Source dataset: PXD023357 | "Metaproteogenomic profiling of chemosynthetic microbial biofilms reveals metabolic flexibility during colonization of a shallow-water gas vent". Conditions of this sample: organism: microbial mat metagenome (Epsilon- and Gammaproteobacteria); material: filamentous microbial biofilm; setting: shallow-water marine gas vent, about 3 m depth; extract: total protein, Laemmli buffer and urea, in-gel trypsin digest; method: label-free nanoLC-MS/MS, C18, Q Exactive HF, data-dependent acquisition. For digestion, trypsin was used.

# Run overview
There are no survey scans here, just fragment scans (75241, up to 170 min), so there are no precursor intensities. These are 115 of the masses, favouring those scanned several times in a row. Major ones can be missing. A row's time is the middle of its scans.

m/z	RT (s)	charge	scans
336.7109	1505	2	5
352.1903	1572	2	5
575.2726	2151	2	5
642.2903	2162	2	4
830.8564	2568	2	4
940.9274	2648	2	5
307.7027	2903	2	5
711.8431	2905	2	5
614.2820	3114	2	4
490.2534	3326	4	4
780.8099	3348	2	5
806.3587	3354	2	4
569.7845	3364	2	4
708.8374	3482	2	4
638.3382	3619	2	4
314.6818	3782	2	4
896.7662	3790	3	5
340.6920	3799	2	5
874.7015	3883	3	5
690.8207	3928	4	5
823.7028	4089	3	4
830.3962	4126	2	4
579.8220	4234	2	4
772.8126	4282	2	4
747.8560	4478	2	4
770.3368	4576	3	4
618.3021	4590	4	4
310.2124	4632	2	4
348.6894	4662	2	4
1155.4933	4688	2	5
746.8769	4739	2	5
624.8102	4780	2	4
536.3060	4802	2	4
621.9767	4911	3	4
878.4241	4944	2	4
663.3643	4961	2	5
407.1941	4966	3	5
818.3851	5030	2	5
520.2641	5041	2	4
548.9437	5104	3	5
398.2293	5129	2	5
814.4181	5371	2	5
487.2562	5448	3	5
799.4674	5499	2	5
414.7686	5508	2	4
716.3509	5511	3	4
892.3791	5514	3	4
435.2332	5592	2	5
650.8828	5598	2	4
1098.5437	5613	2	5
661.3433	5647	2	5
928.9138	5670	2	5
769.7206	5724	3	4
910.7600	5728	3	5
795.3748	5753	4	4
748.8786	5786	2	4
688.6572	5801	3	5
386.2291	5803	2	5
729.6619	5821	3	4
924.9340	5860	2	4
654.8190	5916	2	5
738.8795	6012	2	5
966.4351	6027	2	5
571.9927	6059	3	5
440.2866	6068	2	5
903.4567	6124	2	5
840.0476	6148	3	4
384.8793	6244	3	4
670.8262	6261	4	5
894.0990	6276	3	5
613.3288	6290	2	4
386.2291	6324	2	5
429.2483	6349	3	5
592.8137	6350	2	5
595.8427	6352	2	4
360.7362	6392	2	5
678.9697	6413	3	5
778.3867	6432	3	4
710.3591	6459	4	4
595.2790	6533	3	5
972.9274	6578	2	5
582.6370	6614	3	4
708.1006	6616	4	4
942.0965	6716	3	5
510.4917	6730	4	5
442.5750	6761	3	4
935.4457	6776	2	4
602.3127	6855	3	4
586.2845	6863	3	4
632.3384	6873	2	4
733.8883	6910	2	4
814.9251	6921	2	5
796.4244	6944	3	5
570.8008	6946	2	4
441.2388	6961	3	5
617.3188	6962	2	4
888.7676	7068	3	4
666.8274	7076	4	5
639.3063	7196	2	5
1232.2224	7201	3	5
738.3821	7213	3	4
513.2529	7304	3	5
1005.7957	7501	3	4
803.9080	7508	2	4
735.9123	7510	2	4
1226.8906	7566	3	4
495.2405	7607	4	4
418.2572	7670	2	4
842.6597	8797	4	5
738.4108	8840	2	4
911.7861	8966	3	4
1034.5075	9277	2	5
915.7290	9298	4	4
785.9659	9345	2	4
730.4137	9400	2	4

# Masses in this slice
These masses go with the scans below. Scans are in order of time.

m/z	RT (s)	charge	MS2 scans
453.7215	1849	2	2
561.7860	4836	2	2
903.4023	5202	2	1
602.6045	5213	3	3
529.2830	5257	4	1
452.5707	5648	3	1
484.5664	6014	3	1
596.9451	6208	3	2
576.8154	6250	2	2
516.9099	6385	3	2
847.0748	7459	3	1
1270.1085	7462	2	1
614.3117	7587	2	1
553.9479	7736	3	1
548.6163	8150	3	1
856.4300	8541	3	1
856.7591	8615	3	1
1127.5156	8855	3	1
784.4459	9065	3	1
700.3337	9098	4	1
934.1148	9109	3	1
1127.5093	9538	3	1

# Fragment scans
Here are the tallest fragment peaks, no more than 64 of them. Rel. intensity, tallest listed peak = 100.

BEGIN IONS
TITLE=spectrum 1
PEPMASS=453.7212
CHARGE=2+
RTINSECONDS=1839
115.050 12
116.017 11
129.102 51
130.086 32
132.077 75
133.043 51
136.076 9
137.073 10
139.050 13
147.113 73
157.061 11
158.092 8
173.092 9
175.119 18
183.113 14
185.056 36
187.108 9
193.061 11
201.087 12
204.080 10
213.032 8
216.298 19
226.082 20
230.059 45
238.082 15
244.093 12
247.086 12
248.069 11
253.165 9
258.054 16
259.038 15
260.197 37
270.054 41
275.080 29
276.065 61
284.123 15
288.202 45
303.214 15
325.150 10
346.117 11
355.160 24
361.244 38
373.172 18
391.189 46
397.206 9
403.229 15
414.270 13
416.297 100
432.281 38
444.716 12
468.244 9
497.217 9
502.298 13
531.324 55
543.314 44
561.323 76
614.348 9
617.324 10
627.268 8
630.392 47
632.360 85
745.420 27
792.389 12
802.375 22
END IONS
Possible identities:
#1 NC[Carbamidomethyl]AEATIK (0.99)
Labelled peaks: y1 = 147.113, y2 = 260.197, y3 = 361.244, y4 = 432.281, y5 = 561.323, y6 = 632.360, y7 = 792.389, b2 = 275.080, b3 = 346.117, y1-18 = 129.102, y1-17 = 130.086, y4-18 = 414.270, y5-18 = 543.314, y6-18 = 614.348, b2-17 = 258.054, a2 = 247.086, precursor-18^2+ = 444.716, AEAT internal = 373.172, immonium C(cam) = 133.043

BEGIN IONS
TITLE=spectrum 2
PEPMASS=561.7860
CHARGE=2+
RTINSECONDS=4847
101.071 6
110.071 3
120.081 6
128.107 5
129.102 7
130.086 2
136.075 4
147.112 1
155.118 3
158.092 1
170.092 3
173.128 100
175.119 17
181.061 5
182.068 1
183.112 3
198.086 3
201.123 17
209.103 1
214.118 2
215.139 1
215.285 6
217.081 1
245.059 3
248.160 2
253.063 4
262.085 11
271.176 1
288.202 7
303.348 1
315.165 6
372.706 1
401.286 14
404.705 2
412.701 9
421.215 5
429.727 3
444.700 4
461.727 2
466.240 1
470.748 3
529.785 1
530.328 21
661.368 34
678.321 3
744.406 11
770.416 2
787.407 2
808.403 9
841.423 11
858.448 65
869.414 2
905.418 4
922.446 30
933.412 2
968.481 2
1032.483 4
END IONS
Possible identities:
#1 TVNM[Oxidation]MELIR (0.99)
Labelled peaks: y1 = 175.119, y2 = 288.202, y3 = 401.286, y4 = 530.328, y5 = 661.368, y6 = 808.403, y6^2+ = 404.705, y7 = 922.446, y7^2+ = 461.727, b2 = 201.123, b3 = 315.165, y1-17 = 158.092, y2-17 = 271.176, y6-64 = 744.406, y6-64^2+ = 372.706, y7-64 = 858.448, y7-17 = 905.418, y7-64^2+ = 429.727, b2-18 = 183.112, a2 = 173.128, precursor-64^2+ = 529.785, VN internal = 214.118, NM[Oxidation] internal = 262.085

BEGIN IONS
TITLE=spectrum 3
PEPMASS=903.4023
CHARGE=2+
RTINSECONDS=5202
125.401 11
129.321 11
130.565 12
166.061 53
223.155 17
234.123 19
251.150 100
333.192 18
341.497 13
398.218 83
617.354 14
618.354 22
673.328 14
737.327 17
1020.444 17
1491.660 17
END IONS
Possible identities:
#1 IHFVEC[Carbamidomethyl]PAN[Deamidated]GAM[Oxidation]EWK (0.65)
Labelled peaks: y2 = 333.192, y6 = 737.327, y9 = 1020.444, b2 = 251.150, b3 = 398.218, y6-64 = 673.328, y13-64 = 1491.660, a2 = 223.155

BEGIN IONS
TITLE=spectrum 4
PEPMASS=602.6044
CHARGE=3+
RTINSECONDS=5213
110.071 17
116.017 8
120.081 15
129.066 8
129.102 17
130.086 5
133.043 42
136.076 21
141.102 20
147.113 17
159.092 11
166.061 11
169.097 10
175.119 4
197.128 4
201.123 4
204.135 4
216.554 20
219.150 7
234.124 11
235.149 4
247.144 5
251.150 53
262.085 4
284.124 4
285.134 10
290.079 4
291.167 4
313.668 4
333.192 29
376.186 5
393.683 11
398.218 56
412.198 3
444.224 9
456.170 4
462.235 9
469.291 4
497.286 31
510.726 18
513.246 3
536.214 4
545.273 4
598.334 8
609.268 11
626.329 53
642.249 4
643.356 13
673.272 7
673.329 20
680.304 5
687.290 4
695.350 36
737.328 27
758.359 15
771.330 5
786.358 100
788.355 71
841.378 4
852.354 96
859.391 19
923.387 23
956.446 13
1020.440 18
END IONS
Possible identities:
#1 IHFVEC[Carbamidomethyl]PAN[Deamidated]GAM[Oxidation]EWK (0.99)
Labelled peaks: y1 = 147.113, y2 = 333.192, y3 = 462.235, y4 = 609.268, y5 = 680.304, y6 = 737.328, y7 = 852.354, y8 = 923.387, y9 = 1020.440, y9^2+ = 510.726, b2 = 251.150, b3 = 398.218, b4 = 497.286, b5 = 626.329, b5^2+ = 313.668, b6 = 786.358, b6^2+ = 393.683, y1-18 = 129.102, y1-17 = 130.086, y3-18 = 444.224, y4-64 = 545.273, y6-64 = 673.329, y7-64 = 788.355, y8-64 = 859.391, y9-64 = 956.446, a4 = 469.291, a5 = 598.334, a6 = 758.359, GA internal = 129.066, PA-28 internal = 141.102, PA internal = 169.097, FV-28 internal = 219.150, FV internal = 247.144, EC[Carbamidomethyl]-28 internal = 262.085, PAN[Deamidated] internal = 284.124, HF internal = 285.134, EC[Carbamidomethyl] internal = 290.079, FVE internal = 376.186, HFVE internal = 513.246, FVEC[Carbamidomethyl] internal = 536.214, immonium H = 110.071, immonium F = 120.081, immonium C(cam) = 133.043, immonium W = 159.092

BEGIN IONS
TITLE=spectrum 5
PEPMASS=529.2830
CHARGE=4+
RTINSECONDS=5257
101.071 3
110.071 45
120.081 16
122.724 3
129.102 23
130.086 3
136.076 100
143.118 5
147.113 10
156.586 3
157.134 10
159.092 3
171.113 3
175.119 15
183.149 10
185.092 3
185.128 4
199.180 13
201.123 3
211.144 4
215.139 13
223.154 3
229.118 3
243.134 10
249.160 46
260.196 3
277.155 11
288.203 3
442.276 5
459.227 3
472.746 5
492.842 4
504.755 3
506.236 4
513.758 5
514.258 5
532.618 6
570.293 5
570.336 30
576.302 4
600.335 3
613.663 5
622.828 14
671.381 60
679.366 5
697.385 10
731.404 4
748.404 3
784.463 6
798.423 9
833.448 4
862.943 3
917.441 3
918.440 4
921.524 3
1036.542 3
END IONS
Possible identities:
#1 YLLETHIHADHITGAGPLR (0.99)
Labelled peaks: y1 = 175.119, y2 = 288.203, y4 = 442.276, y6 = 570.336, y7 = 671.381, y8 = 784.463, y9 = 921.524, y10 = 1036.542, y12^2+ = 622.828, y13^2+ = 679.366, y15^2+ = 798.423, y15^3+ = 532.618, y16^2+ = 862.943, b2 = 277.155, a2 = 249.160, PL-28 internal = 183.149, PL internal = 211.144, IT internal = 215.139, LE internal = 243.134, immonium H = 110.071, immonium Y = 136.076

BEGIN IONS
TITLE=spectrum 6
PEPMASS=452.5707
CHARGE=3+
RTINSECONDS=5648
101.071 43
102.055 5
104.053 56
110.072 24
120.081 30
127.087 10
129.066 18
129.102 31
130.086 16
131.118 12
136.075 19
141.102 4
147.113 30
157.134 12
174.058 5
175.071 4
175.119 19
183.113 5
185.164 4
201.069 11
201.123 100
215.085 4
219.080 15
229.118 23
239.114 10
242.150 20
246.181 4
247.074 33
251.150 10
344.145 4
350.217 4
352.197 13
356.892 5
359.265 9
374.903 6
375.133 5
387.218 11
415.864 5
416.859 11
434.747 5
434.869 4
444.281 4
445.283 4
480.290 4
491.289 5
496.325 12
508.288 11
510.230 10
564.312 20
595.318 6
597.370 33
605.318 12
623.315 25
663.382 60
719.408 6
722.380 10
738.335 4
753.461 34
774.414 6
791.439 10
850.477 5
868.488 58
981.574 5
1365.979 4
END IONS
Possible identities:
#1 GAMDIDGVTHIVK (0.99)
Labelled peaks: y1 = 147.113, y2 = 246.181, y3 = 359.265, y4 = 496.325, y5 = 597.370, y7 = 753.461, y8 = 868.488, y8^2+ = 434.747, y9 = 981.574, y9^2+ = 491.289, b2 = 129.066, b4 = 375.133, y1-18 = 129.102, y1-17 = 130.086, y8-18 = 850.477, y11-18^2+ = 605.318, a2 = 101.071, DID internal = 344.145, HIV internal = 350.217, THI internal = 352.197, immonium M = 104.053, immonium H = 110.072

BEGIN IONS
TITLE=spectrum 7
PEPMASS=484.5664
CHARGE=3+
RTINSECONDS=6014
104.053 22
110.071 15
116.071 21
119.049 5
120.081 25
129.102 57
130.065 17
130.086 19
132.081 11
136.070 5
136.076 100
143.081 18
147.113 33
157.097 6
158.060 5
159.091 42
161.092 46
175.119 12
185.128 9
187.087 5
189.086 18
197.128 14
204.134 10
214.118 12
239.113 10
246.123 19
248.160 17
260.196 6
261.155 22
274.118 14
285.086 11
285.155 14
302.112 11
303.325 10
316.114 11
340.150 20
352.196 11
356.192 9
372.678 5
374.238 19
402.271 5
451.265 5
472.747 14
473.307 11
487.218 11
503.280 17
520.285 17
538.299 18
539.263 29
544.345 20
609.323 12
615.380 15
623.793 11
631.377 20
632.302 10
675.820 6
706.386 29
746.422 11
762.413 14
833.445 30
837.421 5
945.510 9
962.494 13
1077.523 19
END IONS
Possible identities: unassigned

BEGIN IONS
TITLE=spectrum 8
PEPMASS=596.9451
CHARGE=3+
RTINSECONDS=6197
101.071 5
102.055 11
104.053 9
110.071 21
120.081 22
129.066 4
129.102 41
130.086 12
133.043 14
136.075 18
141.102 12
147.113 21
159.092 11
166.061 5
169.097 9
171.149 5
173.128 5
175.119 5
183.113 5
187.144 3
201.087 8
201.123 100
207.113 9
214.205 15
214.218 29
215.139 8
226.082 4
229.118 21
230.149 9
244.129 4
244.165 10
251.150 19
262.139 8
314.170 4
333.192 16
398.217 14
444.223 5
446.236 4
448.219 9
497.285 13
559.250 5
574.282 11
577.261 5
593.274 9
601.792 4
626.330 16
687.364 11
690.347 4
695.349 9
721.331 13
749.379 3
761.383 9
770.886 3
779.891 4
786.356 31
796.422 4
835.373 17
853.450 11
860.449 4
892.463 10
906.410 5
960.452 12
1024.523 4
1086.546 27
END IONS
Against scan 4, this peptide measures about 16.98 Da lighter. Recurring here: scan 4's b2, b3, b4, b5, b6, y1 and y2. Shifted by that mass: that scan's y7 to 835.373, y8 to 906.410.
Possible identities:
#1 IHFVEC[Carbamidomethyl]PANGAMEWK (0.99)
Labelled peaks: y1 = 147.113, y2 = 333.192, y4 = 593.274, y6 = 721.331, y7 = 835.373, y8 = 906.410, y14^3+ = 559.250, b2 = 251.150, b3 = 398.217, b4 = 497.285, b5 = 626.330, b6 = 786.356, y1-18 = 129.102, y1-17 = 130.086, y3-18 = 444.223, immonium E = 102.055, immonium M = 104.053, immonium H = 110.071, immonium F = 120.081, immonium C(cam) = 133.043, immonium W = 159.092

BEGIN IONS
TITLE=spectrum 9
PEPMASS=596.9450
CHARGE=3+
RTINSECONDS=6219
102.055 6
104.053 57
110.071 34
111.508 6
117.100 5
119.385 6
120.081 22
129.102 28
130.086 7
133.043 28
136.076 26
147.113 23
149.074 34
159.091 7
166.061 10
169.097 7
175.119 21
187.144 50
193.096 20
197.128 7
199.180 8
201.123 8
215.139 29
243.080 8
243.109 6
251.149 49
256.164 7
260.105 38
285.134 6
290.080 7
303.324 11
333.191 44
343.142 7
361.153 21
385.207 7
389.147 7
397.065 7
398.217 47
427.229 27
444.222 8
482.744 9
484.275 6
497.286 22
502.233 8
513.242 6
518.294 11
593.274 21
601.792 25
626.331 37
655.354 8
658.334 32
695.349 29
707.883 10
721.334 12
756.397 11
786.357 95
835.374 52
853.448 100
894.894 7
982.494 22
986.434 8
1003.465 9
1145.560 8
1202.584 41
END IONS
Same precursor as scan 8 and at about the same time. Shared peaks include scan 8's b4, b5, b6, y1, y2, y4, y6 and y7.
Possible identities:
#1 IHFVEC[Carbamidomethyl]PANGAMEWK (0.99)
Labelled peaks: y1 = 147.113, y2 = 333.191, y4 = 593.274, y6 = 721.334, y7 = 835.374, y9 = 1003.465, y9^2+ = 502.233, b2 = 251.149, b3 = 398.217, b4 = 497.286, b5 = 626.331, b6 = 786.357, y1-18 = 129.102, y1-17 = 130.086, y3-18 = 444.222, y9-17 = 986.434, PA internal = 169.097, ANG internal = 243.109, GAM internal = 260.105, HF internal = 285.134, EC[Carbamidomethyl] internal = 290.080, VEC[Carbamidomethyl] internal = 389.147, HFVE internal = 513.242, immonium E = 102.055, immonium M = 104.053, immonium H = 110.071, immonium F = 120.081, immonium C(cam) = 133.043, immonium W = 159.091

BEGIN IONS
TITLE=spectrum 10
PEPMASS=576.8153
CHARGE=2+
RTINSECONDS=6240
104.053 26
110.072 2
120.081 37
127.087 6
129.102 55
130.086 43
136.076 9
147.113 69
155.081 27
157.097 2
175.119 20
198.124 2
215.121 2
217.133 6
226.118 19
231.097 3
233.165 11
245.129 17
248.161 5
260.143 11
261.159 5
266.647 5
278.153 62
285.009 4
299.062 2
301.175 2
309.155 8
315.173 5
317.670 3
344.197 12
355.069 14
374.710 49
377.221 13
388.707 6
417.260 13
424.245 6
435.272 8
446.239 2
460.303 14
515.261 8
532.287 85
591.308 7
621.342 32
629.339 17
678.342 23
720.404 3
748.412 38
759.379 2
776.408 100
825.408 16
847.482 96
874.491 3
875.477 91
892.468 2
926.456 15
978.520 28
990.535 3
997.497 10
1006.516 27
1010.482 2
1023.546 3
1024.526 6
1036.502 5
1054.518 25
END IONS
Possible identities:
#1 FLRDPFVMK (0.99)
Labelled peaks: y1 = 147.113, y2 = 278.153, y3 = 377.221, y5 = 621.342, y7 = 892.468, b2 = 261.159, b3 = 417.260, b4 = 532.287, b4^2+ = 266.647, b5 = 629.339, b5^2+ = 315.173, b6 = 776.408, b6^2+ = 388.707, b7 = 875.477, b8 = 1006.516, y1-18 = 129.102, y1-17 = 130.086, y2-18 = 260.143, b4-17 = 515.261, b6-17 = 759.379, a2 = 233.165, a6 = 748.412, a7 = 847.482, a8 = 978.520, PF-28 internal = 217.133, PF internal = 245.129, PFV internal = 344.197, immonium M = 104.053, immonium F = 120.081

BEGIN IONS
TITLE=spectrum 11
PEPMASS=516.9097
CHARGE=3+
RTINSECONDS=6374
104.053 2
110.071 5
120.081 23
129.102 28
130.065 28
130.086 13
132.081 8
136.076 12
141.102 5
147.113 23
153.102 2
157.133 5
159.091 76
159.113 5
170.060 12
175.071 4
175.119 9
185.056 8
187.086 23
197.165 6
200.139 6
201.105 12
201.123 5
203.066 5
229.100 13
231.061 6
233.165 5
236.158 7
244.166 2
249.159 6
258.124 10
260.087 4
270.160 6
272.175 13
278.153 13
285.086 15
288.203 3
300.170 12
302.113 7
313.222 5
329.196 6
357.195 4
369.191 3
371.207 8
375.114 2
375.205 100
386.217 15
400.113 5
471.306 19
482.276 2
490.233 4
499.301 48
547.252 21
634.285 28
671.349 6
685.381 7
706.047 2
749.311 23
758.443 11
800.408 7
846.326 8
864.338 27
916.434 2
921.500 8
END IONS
Possible identities:
#1 KAWIWDDSGDPMK (0.99)
Labelled peaks: y1 = 147.113, y2 = 278.153, y3 = 375.205, y4 = 490.233, y5 = 547.252, y6 = 634.285, y7 = 749.311, y8 = 864.338, b2 = 200.139, b3 = 386.217, b4 = 499.301, b5 = 685.381, b6 = 800.408, y1-18 = 129.102, y1-17 = 130.086, y3-18 = 357.195, y8-18 = 846.326, b3-17 = 369.191, b4-17 = 482.276, a4 = 471.306, DS-28 internal = 175.071, DS-18 internal = 185.056, PM-28 internal = 201.105, DS internal = 203.066, PM internal = 229.100, DD internal = 231.061, AW internal = 258.124, DSG internal = 260.087, WI-28 internal = 272.175, WI internal = 300.170, WD internal = 302.113, AWI internal = 371.207, DDSG internal = 375.114, immonium M = 104.053, immonium W = 159.091

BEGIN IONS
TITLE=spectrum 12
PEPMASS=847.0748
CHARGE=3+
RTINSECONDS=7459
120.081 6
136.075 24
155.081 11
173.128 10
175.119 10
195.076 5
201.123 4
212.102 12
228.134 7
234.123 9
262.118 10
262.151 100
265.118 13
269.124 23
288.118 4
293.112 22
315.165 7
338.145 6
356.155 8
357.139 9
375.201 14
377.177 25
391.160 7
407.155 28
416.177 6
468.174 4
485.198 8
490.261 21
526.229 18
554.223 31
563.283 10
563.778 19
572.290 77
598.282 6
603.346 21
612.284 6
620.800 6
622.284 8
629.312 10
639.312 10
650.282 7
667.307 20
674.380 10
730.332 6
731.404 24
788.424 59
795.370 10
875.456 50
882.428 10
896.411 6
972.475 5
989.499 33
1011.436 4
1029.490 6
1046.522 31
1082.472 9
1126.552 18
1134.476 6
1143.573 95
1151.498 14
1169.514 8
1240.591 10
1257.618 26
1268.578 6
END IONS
Possible identities:
#1 YENFIQTDASINPGNSGGALIDSR (0.99)
Labelled peaks: y1 = 175.119, y2 = 262.151, y3 = 377.177, y4 = 490.261, y5 = 603.346, y6 = 674.380, y7 = 731.404, y8 = 788.424, y9 = 875.456, y10 = 989.499, y11 = 1046.522, y12 = 1143.573, y12^2+ = 572.290, y13 = 1257.618, y13^2+ = 629.312, b2 = 293.112, b3 = 407.155, b4 = 554.223, b5 = 667.307, b6 = 795.370, b7 = 896.411, b8 = 1011.436, b9 = 1082.472, b10 = 1169.514, y10-17 = 972.475, y11-17 = 1029.490, y12-17 = 1126.552, y12-18^2+ = 563.283, y12-17^2+ = 563.778, y13-17 = 1240.591, y13-17^2+ = 620.800, b5-17 = 650.282, b10-18 = 1151.498, a2 = 265.118, a4 = 526.229, a5 = 639.312, PG internal = 155.081, SI-28 internal = 173.128, SI internal = 201.123, NP internal = 212.102, IN internal = 228.134, NF-28 internal = 234.123, NF internal = 262.118, NPG internal = 269.124, TDA internal = 288.118, SIN internal = 315.165, PGNS internal = 356.155, NFI internal = 375.201, ENF internal = 391.160, QTDA internal = 416.177, immonium F = 120.081, immonium Y = 136.075

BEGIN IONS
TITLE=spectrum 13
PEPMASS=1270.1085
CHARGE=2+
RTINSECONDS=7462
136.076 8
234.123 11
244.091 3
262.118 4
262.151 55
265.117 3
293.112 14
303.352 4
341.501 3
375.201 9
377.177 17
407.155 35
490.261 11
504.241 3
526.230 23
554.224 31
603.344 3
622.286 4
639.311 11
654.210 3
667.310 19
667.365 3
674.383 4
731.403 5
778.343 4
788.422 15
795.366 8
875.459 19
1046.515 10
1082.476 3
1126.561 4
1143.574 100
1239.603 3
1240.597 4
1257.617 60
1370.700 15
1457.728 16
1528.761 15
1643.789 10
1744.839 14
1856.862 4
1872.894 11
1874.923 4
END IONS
The same neutral mass as scan 12, at another charge and at about the same time. Shared peaks include that scan's y5, y6, y7, y8, y9, y11, y12 and y13.
Possible identities:
#1 YENFIQTDASINPGNSGGALIDSR (0.99)
Labelled peaks: y2 = 262.151, y3 = 377.177, y4 = 490.261, y5 = 603.344, y6 = 674.383, y7 = 731.403, y8 = 788.422, y9 = 875.459, y11 = 1046.515, y12 = 1143.574, y13 = 1257.617, y14 = 1370.700, y15 = 1457.728, y16 = 1528.761, y17 = 1643.789, y18 = 1744.839, y19 = 1872.894, b2 = 293.112, b3 = 407.155, b4 = 554.224, b5 = 667.310, b6 = 795.366, b9 = 1082.476, y13-18 = 1239.603, y13-17 = 1240.597, b6-17 = 778.343, a2 = 265.117, a4 = 526.230, a5 = 639.311, NF-28 internal = 234.123, EN internal = 244.091, NF internal = 262.118, NFI internal = 375.201, ENFI internal = 504.241, immonium Y = 136.076

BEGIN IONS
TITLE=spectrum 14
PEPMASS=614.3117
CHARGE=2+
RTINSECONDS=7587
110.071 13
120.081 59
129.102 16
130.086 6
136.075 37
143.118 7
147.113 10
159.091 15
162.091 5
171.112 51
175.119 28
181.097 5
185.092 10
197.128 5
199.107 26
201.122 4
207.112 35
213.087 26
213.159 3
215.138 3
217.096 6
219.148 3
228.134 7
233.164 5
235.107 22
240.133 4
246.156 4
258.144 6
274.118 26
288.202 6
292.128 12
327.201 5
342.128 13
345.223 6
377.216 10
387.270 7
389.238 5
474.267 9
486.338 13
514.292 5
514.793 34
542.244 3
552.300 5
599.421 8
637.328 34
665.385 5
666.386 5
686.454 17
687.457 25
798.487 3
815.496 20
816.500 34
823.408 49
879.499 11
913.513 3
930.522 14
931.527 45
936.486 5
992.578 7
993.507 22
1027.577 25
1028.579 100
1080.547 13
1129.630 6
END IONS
Possible identities:
#1 FSGLWYEVAR (0.99)
Labelled peaks: y1 = 175.119, y2 = 246.156, y3 = 345.223, y4 = 474.267, y5 = 637.328, y6 = 823.408, y7 = 936.486, y8 = 993.507, y9 = 1080.547, b2 = 235.107, b3 = 292.128, b2-18 = 217.096, b3-18 = 274.118, a2 = 207.112, SGL-18 internal = 240.133, SGL internal = 258.144, immonium F = 120.081, immonium Y = 136.075, immonium W = 159.091

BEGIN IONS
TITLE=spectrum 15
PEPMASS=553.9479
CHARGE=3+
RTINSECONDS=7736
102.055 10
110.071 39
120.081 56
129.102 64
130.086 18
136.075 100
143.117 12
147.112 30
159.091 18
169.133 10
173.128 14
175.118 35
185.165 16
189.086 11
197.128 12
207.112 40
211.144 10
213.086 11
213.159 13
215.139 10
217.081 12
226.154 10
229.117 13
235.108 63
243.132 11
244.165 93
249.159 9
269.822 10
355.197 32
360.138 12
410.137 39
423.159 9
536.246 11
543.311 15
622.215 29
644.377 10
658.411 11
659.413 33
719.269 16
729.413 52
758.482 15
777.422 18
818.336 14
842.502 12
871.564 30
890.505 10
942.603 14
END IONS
Possible identities:
#1 M[Oxidation]DFPDPVISVAVEPK (0.99)
Labelled peaks: y1 = 147.112, y2 = 244.165, y5 = 543.311, y7 = 729.413, y8 = 842.502, b3 = 410.137, b5 = 622.215, b6 = 719.269, b7 = 818.336, y1-18 = 129.102, y1-17 = 130.086, y2-18 = 226.154, y3-18 = 355.197, immonium E = 102.055, immonium F = 120.081

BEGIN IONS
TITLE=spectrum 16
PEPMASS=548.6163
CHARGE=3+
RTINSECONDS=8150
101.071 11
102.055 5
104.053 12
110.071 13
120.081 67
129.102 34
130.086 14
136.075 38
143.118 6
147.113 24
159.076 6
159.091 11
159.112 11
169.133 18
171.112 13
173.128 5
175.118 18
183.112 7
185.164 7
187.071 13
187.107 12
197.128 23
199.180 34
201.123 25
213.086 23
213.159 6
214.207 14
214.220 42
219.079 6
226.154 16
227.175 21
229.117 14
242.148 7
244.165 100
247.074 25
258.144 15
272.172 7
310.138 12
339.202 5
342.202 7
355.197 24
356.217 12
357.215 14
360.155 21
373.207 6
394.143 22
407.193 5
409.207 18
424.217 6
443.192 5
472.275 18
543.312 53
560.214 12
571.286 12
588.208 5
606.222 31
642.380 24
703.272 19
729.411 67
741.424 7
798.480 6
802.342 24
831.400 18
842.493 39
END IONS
Against scan 15, the neutral mass is about 15.99 Da lighter. The peaks in common include scan 15's y1, y2, y5, y7 and y8. Moved by the same mass: that scan's b3 to 394.143, b5 to 606.222, b6 to 703.272, b7 to 802.342.
Possible identities:
#1 MDFPDPVISVAVEPK (0.99)
Labelled peaks: y1 = 147.113, y2 = 244.165, y3 = 373.207, y3^2+ = 187.107, y4 = 472.275, y5 = 543.312, y6 = 642.380, y7 = 729.411, y8 = 842.493, b2 = 247.074, b3 = 394.143, b5 = 606.222, b6 = 703.272, b7 = 802.342, y1-18 = 129.102, y1-17 = 130.086, y2-18 = 226.154, y3-18 = 355.197, b5-18 = 588.208, a2 = 219.079, VA-28 internal = 143.118, PV-28 internal = 169.133, VA internal = 171.112, IS-28 internal = 173.128, IS-18 internal = 183.112, VI-28 internal = 185.164, PV internal = 197.128, IS internal = 201.123, PD internal = 213.086, VI internal = 213.159, VE internal = 229.117, SVA internal = 258.144, PDP internal = 310.138, SVAV internal = 357.215, DFP internal = 360.155, PDPV internal = 409.207, immonium E = 102.055, immonium M = 104.053, immonium F = 120.081

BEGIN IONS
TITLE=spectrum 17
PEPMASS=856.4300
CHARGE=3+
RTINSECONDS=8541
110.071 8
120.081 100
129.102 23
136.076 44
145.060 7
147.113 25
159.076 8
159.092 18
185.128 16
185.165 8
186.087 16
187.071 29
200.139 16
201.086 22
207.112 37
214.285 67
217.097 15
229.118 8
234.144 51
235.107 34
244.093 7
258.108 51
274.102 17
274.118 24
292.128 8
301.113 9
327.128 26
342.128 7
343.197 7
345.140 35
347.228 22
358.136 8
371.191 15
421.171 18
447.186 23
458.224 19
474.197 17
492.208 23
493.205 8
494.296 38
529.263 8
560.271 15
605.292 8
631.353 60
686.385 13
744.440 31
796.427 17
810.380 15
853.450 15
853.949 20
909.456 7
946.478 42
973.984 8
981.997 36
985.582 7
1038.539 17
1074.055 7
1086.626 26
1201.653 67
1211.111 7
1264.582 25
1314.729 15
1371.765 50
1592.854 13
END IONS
Possible identities:
#1 FSGEALAGENGYGIDTQILHFISK (0.99)
Labelled peaks: y1 = 147.113, y2 = 234.144, y3 = 347.228, y4 = 494.296, y5 = 631.353, y6 = 744.440, y8 = 985.582, y9 = 1086.626, y10 = 1201.653, y11 = 1314.729, y12 = 1371.765, y12^2+ = 686.385, y14^2+ = 796.427, y15^2+ = 853.450, y17^2+ = 946.478, y18^2+ = 981.997, y19^2+ = 1038.539, y20^2+ = 1074.055, b2 = 235.107, b3 = 292.128, b4 = 421.171, b5 = 492.208, b6 = 605.292, y1-18 = 129.102, y16-17^2+ = 909.456, b2-18 = 217.097, b3-18 = 274.118, b5-18 = 474.197, a2 = 207.112, SG internal = 145.060, GE-28 internal = 159.076, AL internal = 185.128, GE internal = 187.071, EA internal = 201.086, ID internal = 229.118, EN internal = 244.093, GEA internal = 258.108, SGE internal = 274.102, GEN internal = 301.113, DTQ-18 internal = 327.128, TQI internal = 343.197, DTQ internal = 345.140, GENG internal = 358.136, GEAL internal = 371.191, IDTQ internal = 458.224, immonium H = 110.071, immonium F = 120.081, immonium Y = 136.076, y15^2+ isotope = 853.949

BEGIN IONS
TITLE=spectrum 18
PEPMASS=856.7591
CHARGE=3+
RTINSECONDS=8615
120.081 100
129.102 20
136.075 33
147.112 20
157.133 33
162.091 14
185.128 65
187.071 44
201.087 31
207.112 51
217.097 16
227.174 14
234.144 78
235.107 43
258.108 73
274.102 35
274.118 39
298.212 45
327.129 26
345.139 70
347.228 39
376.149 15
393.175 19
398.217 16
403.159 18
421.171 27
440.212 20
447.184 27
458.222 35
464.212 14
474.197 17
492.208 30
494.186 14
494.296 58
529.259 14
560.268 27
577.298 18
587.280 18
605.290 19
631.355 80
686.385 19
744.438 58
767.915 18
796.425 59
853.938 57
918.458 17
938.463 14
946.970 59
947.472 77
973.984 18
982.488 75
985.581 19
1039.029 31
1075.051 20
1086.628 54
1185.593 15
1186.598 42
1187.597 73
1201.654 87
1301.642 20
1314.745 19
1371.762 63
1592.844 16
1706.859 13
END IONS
Against scan 17, the neutral mass is about 0.99 Da heavier. Recurring here: that scan's y6, y8, y9, y10, y11, y12, y12^2+ and y14^2+. Shifted by that mass, divided by the ion's charge: that scan's y15^2+ to 853.938, y17^2+ to 946.970, y18^2+ to 982.488, y19^2+ to 1039.029.
Possible identities:
#1 FSGEALAGEN[Deamidated]GYGIDTQILHFISK (0.99)
Labelled peaks: y1 = 147.112, y2 = 234.144, y3 = 347.228, y4 = 494.296, y5 = 631.355, y6 = 744.438, y8 = 985.581, y9 = 1086.628, y10 = 1201.654, y11 = 1314.745, y12 = 1371.762, y12^2+ = 686.385, y13^2+ = 767.915, y14^2+ = 796.425, y15 = 1706.859, y15^2+ = 853.938, y16^2+ = 918.458, y17^2+ = 946.970, y18^2+ = 982.488, y19^2+ = 1039.029, b2 = 235.107, b4 = 421.171, b5 = 492.208, b6 = 605.290, y1-18 = 129.102, y17-17^2+ = 938.463, y18-17^2+ = 973.984, b2-18 = 217.097, b3-18 = 274.118, b4-18 = 403.159, b5-18 = 474.197, b6-18 = 587.280, a2 = 207.112, a4 = 393.175, a5 = 464.212, a6 = 577.298, AL-28 internal = 157.133, AL internal = 185.128, GE internal = 187.071, EA internal = 201.087, IL internal = 227.174, GEA internal = 258.108, SGE internal = 274.102, DTQ-18 internal = 327.129, DTQ internal = 345.139, LHF internal = 398.217, IDTQ internal = 458.222, immonium F = 120.081, immonium Y = 136.075, y17^2+ isotope = 947.472

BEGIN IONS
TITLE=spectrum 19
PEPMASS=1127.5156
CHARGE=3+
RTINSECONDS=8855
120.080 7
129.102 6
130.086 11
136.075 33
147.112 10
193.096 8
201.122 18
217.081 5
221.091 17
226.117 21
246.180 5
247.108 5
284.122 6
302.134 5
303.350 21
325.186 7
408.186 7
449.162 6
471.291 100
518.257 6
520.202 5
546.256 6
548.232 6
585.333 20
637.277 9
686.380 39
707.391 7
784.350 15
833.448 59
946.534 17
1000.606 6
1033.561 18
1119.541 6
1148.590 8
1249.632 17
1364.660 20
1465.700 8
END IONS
Possible identities:
#1 VSDYTAFMYM[Oxidation]GDLIEYTDTDSLFTNPQVK (0.65)
#2 VSDYTAFM[Oxidation]YMGDLIEYTDTDSLFTNPQVK (0.35)
Labelled peaks, assuming the first: y1 = 147.112, y2 = 246.180, y4 = 471.291, y5 = 585.333, y6 = 686.380, y7 = 833.448, y8 = 946.534, y9 = 1033.561, y10 = 1148.590, y11 = 1249.632, y12 = 1364.660, y13 = 1465.700, b3 = 302.134, b6 = 637.277, b7 = 784.350, y1-18 = 129.102, y1-17 = 130.086, b3-18 = 284.122, b5-18 = 548.232, SL internal = 201.122, TD internal = 217.081, PQ internal = 226.117, PQV internal = 325.186, immonium F = 120.080, immonium Y = 136.075

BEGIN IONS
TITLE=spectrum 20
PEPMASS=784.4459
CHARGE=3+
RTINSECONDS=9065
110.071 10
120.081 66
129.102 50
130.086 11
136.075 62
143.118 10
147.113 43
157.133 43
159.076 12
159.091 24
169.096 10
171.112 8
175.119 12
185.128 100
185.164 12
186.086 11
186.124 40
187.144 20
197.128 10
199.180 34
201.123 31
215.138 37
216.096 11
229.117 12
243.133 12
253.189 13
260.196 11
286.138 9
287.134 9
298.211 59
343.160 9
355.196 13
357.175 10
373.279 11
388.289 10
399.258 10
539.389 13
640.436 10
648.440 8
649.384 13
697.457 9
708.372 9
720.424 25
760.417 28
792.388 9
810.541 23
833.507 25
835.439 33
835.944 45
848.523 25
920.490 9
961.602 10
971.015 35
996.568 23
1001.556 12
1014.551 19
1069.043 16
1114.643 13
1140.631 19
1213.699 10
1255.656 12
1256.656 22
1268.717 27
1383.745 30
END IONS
Possible identities:
#1 K[Methyl]VALITGITGQDGSYLAEFLLK (0.75)
Labelled peaks: y1 = 147.113, y2 = 260.196, y3 = 373.279, y3^2+ = 187.144, y5 = 649.384, y6 = 720.424, y7 = 833.507, y8 = 996.568, y10 = 1140.631, y11 = 1255.656, b5 = 539.389, b6 = 640.436, b7 = 697.457, b8 = 810.541, b13 = 1268.717, y1-18 = 129.102, y1-17 = 130.086, TGQ internal = 287.134, ALI internal = 298.211, ALIT internal = 399.258, immonium F = 120.081, immonium Y = 136.075

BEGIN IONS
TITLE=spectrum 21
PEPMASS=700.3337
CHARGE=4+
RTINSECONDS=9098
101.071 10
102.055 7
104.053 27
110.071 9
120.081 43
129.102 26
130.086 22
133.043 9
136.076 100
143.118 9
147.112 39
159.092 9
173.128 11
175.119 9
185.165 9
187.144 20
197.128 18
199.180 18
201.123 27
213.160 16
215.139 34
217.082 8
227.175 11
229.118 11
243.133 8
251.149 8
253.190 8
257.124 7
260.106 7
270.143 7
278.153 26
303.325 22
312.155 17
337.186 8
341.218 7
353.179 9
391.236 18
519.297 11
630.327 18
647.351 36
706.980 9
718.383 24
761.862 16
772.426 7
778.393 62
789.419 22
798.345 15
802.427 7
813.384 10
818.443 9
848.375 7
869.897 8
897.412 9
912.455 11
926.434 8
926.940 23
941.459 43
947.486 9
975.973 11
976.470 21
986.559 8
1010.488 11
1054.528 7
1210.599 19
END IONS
Possible identities:
#1 LTSSPSC[Carbamidomethyl]IVLSEHDM[Oxidation]ALYMQQLMK (0.80)
Labelled peaks: y1 = 147.112, y2 = 278.153, y3 = 391.236, y4 = 519.297, y5 = 647.351, y6 = 778.393, y7 = 941.459, y8 = 1054.528, b2 = 215.139, y1-18 = 129.102, y1-17 = 130.086, y5-17 = 630.327, b2-18 = 197.128, a2 = 187.144, LS-28 internal = 173.128, IV-28 internal = 185.165, LS internal = 201.123, IV internal = 213.160, SE internal = 217.082, QQ internal = 257.124, MQ internal = 260.106, immonium Q = 101.071, immonium E = 102.055, immonium M = 104.053, immonium H = 110.071, immonium C(cam) = 133.043, immonium Y = 136.076

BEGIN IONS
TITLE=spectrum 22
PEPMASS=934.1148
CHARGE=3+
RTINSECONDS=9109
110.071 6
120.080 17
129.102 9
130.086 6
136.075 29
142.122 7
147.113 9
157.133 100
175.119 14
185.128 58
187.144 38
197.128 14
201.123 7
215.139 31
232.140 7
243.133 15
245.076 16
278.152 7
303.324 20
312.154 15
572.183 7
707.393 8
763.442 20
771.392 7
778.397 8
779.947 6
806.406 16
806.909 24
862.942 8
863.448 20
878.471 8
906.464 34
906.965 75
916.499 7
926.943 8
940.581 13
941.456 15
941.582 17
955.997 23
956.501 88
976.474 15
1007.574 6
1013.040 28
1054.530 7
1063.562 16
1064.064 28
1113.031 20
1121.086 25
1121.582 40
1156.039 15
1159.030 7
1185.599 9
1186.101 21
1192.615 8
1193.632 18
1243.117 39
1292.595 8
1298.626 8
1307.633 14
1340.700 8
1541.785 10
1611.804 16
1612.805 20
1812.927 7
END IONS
Possible identities:
#1 LTSSPSC[Carbamidomethyl]IVLSEHDM[Oxidation]ALYMQQLMK isolated at M+2 (0.85)
Labelled peaks: y1 = 147.113, y2 = 278.152, y6 = 778.397, y7 = 941.456, y8 = 1054.530, y22^2+ = 1292.595, b2 = 215.139, y1-18 = 129.102, y1-17 = 130.086, b2-18 = 197.128, a2 = 187.144, immonium H = 110.071, immonium Y = 136.075

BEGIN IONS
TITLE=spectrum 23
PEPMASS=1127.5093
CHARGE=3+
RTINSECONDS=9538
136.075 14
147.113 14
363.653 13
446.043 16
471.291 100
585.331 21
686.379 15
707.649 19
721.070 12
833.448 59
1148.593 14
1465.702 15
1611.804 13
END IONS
Possible identities:
#1 VSDYTAFM[Oxidation]YMGDLIEYTDTDSLFTNPQVK (0.45)
#2 VSDYTAFMYM[Oxidation]GDLIEYTDTDSLFTNPQVK (0.45)
Labelled peaks, assuming the first: y1 = 147.113, y4 = 471.291, y5 = 585.331, y6 = 686.379, y7 = 833.448, y10 = 1148.593, y13 = 1465.702, immonium Y = 136.075

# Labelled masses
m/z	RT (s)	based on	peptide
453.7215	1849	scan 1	NC[Carbamidomethyl]AEATIK
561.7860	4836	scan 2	TVNM[Oxidation]MELIR
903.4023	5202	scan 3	IHFVEC[Carbamidomethyl]PAN[Deamidated]GAM[Oxidation]EWK (uncertain)
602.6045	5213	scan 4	IHFVEC[Carbamidomethyl]PAN[Deamidated]GAM[Oxidation]EWK
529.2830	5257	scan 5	YLLETHIHADHITGAGPLR
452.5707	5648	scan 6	GAMDIDGVTHIVK
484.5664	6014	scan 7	unknown
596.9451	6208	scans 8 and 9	IHFVEC[Carbamidomethyl]PANGAMEWK
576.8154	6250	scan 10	FLRDPFVMK
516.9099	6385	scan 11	KAWIWDDSGDPMK
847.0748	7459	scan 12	YENFIQTDASINPGNSGGALIDSR
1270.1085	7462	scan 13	YENFIQTDASINPGNSGGALIDSR
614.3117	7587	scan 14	FSGLWYEVAR
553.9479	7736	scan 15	M[Oxidation]DFPDPVISVAVEPK
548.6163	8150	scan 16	MDFPDPVISVAVEPK
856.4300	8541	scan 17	FSGEALAGENGYGIDTQILHFISK
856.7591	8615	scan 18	FSGEALAGEN[Deamidated]GYGIDTQILHFISK
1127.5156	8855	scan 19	VSDYTAFMYM[Oxidation]GDLIEYTDTDSLFTNPQVK (site uncertain)
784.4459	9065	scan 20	K[Methyl]VALITGITGQDGSYLAEFLLK (uncertain)
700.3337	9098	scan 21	LTSSPSC[Carbamidomethyl]IVLSEHDM[Oxidation]ALYMQQLMK (uncertain)
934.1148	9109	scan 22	LTSSPSC[Carbamidomethyl]IVLSEHDM[Oxidation]ALYMQQLMK isolated at M+2
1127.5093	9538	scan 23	VSDYTAFM[Oxidation]YMGDLIEYTDTDSLFTNPQVK (site uncertain)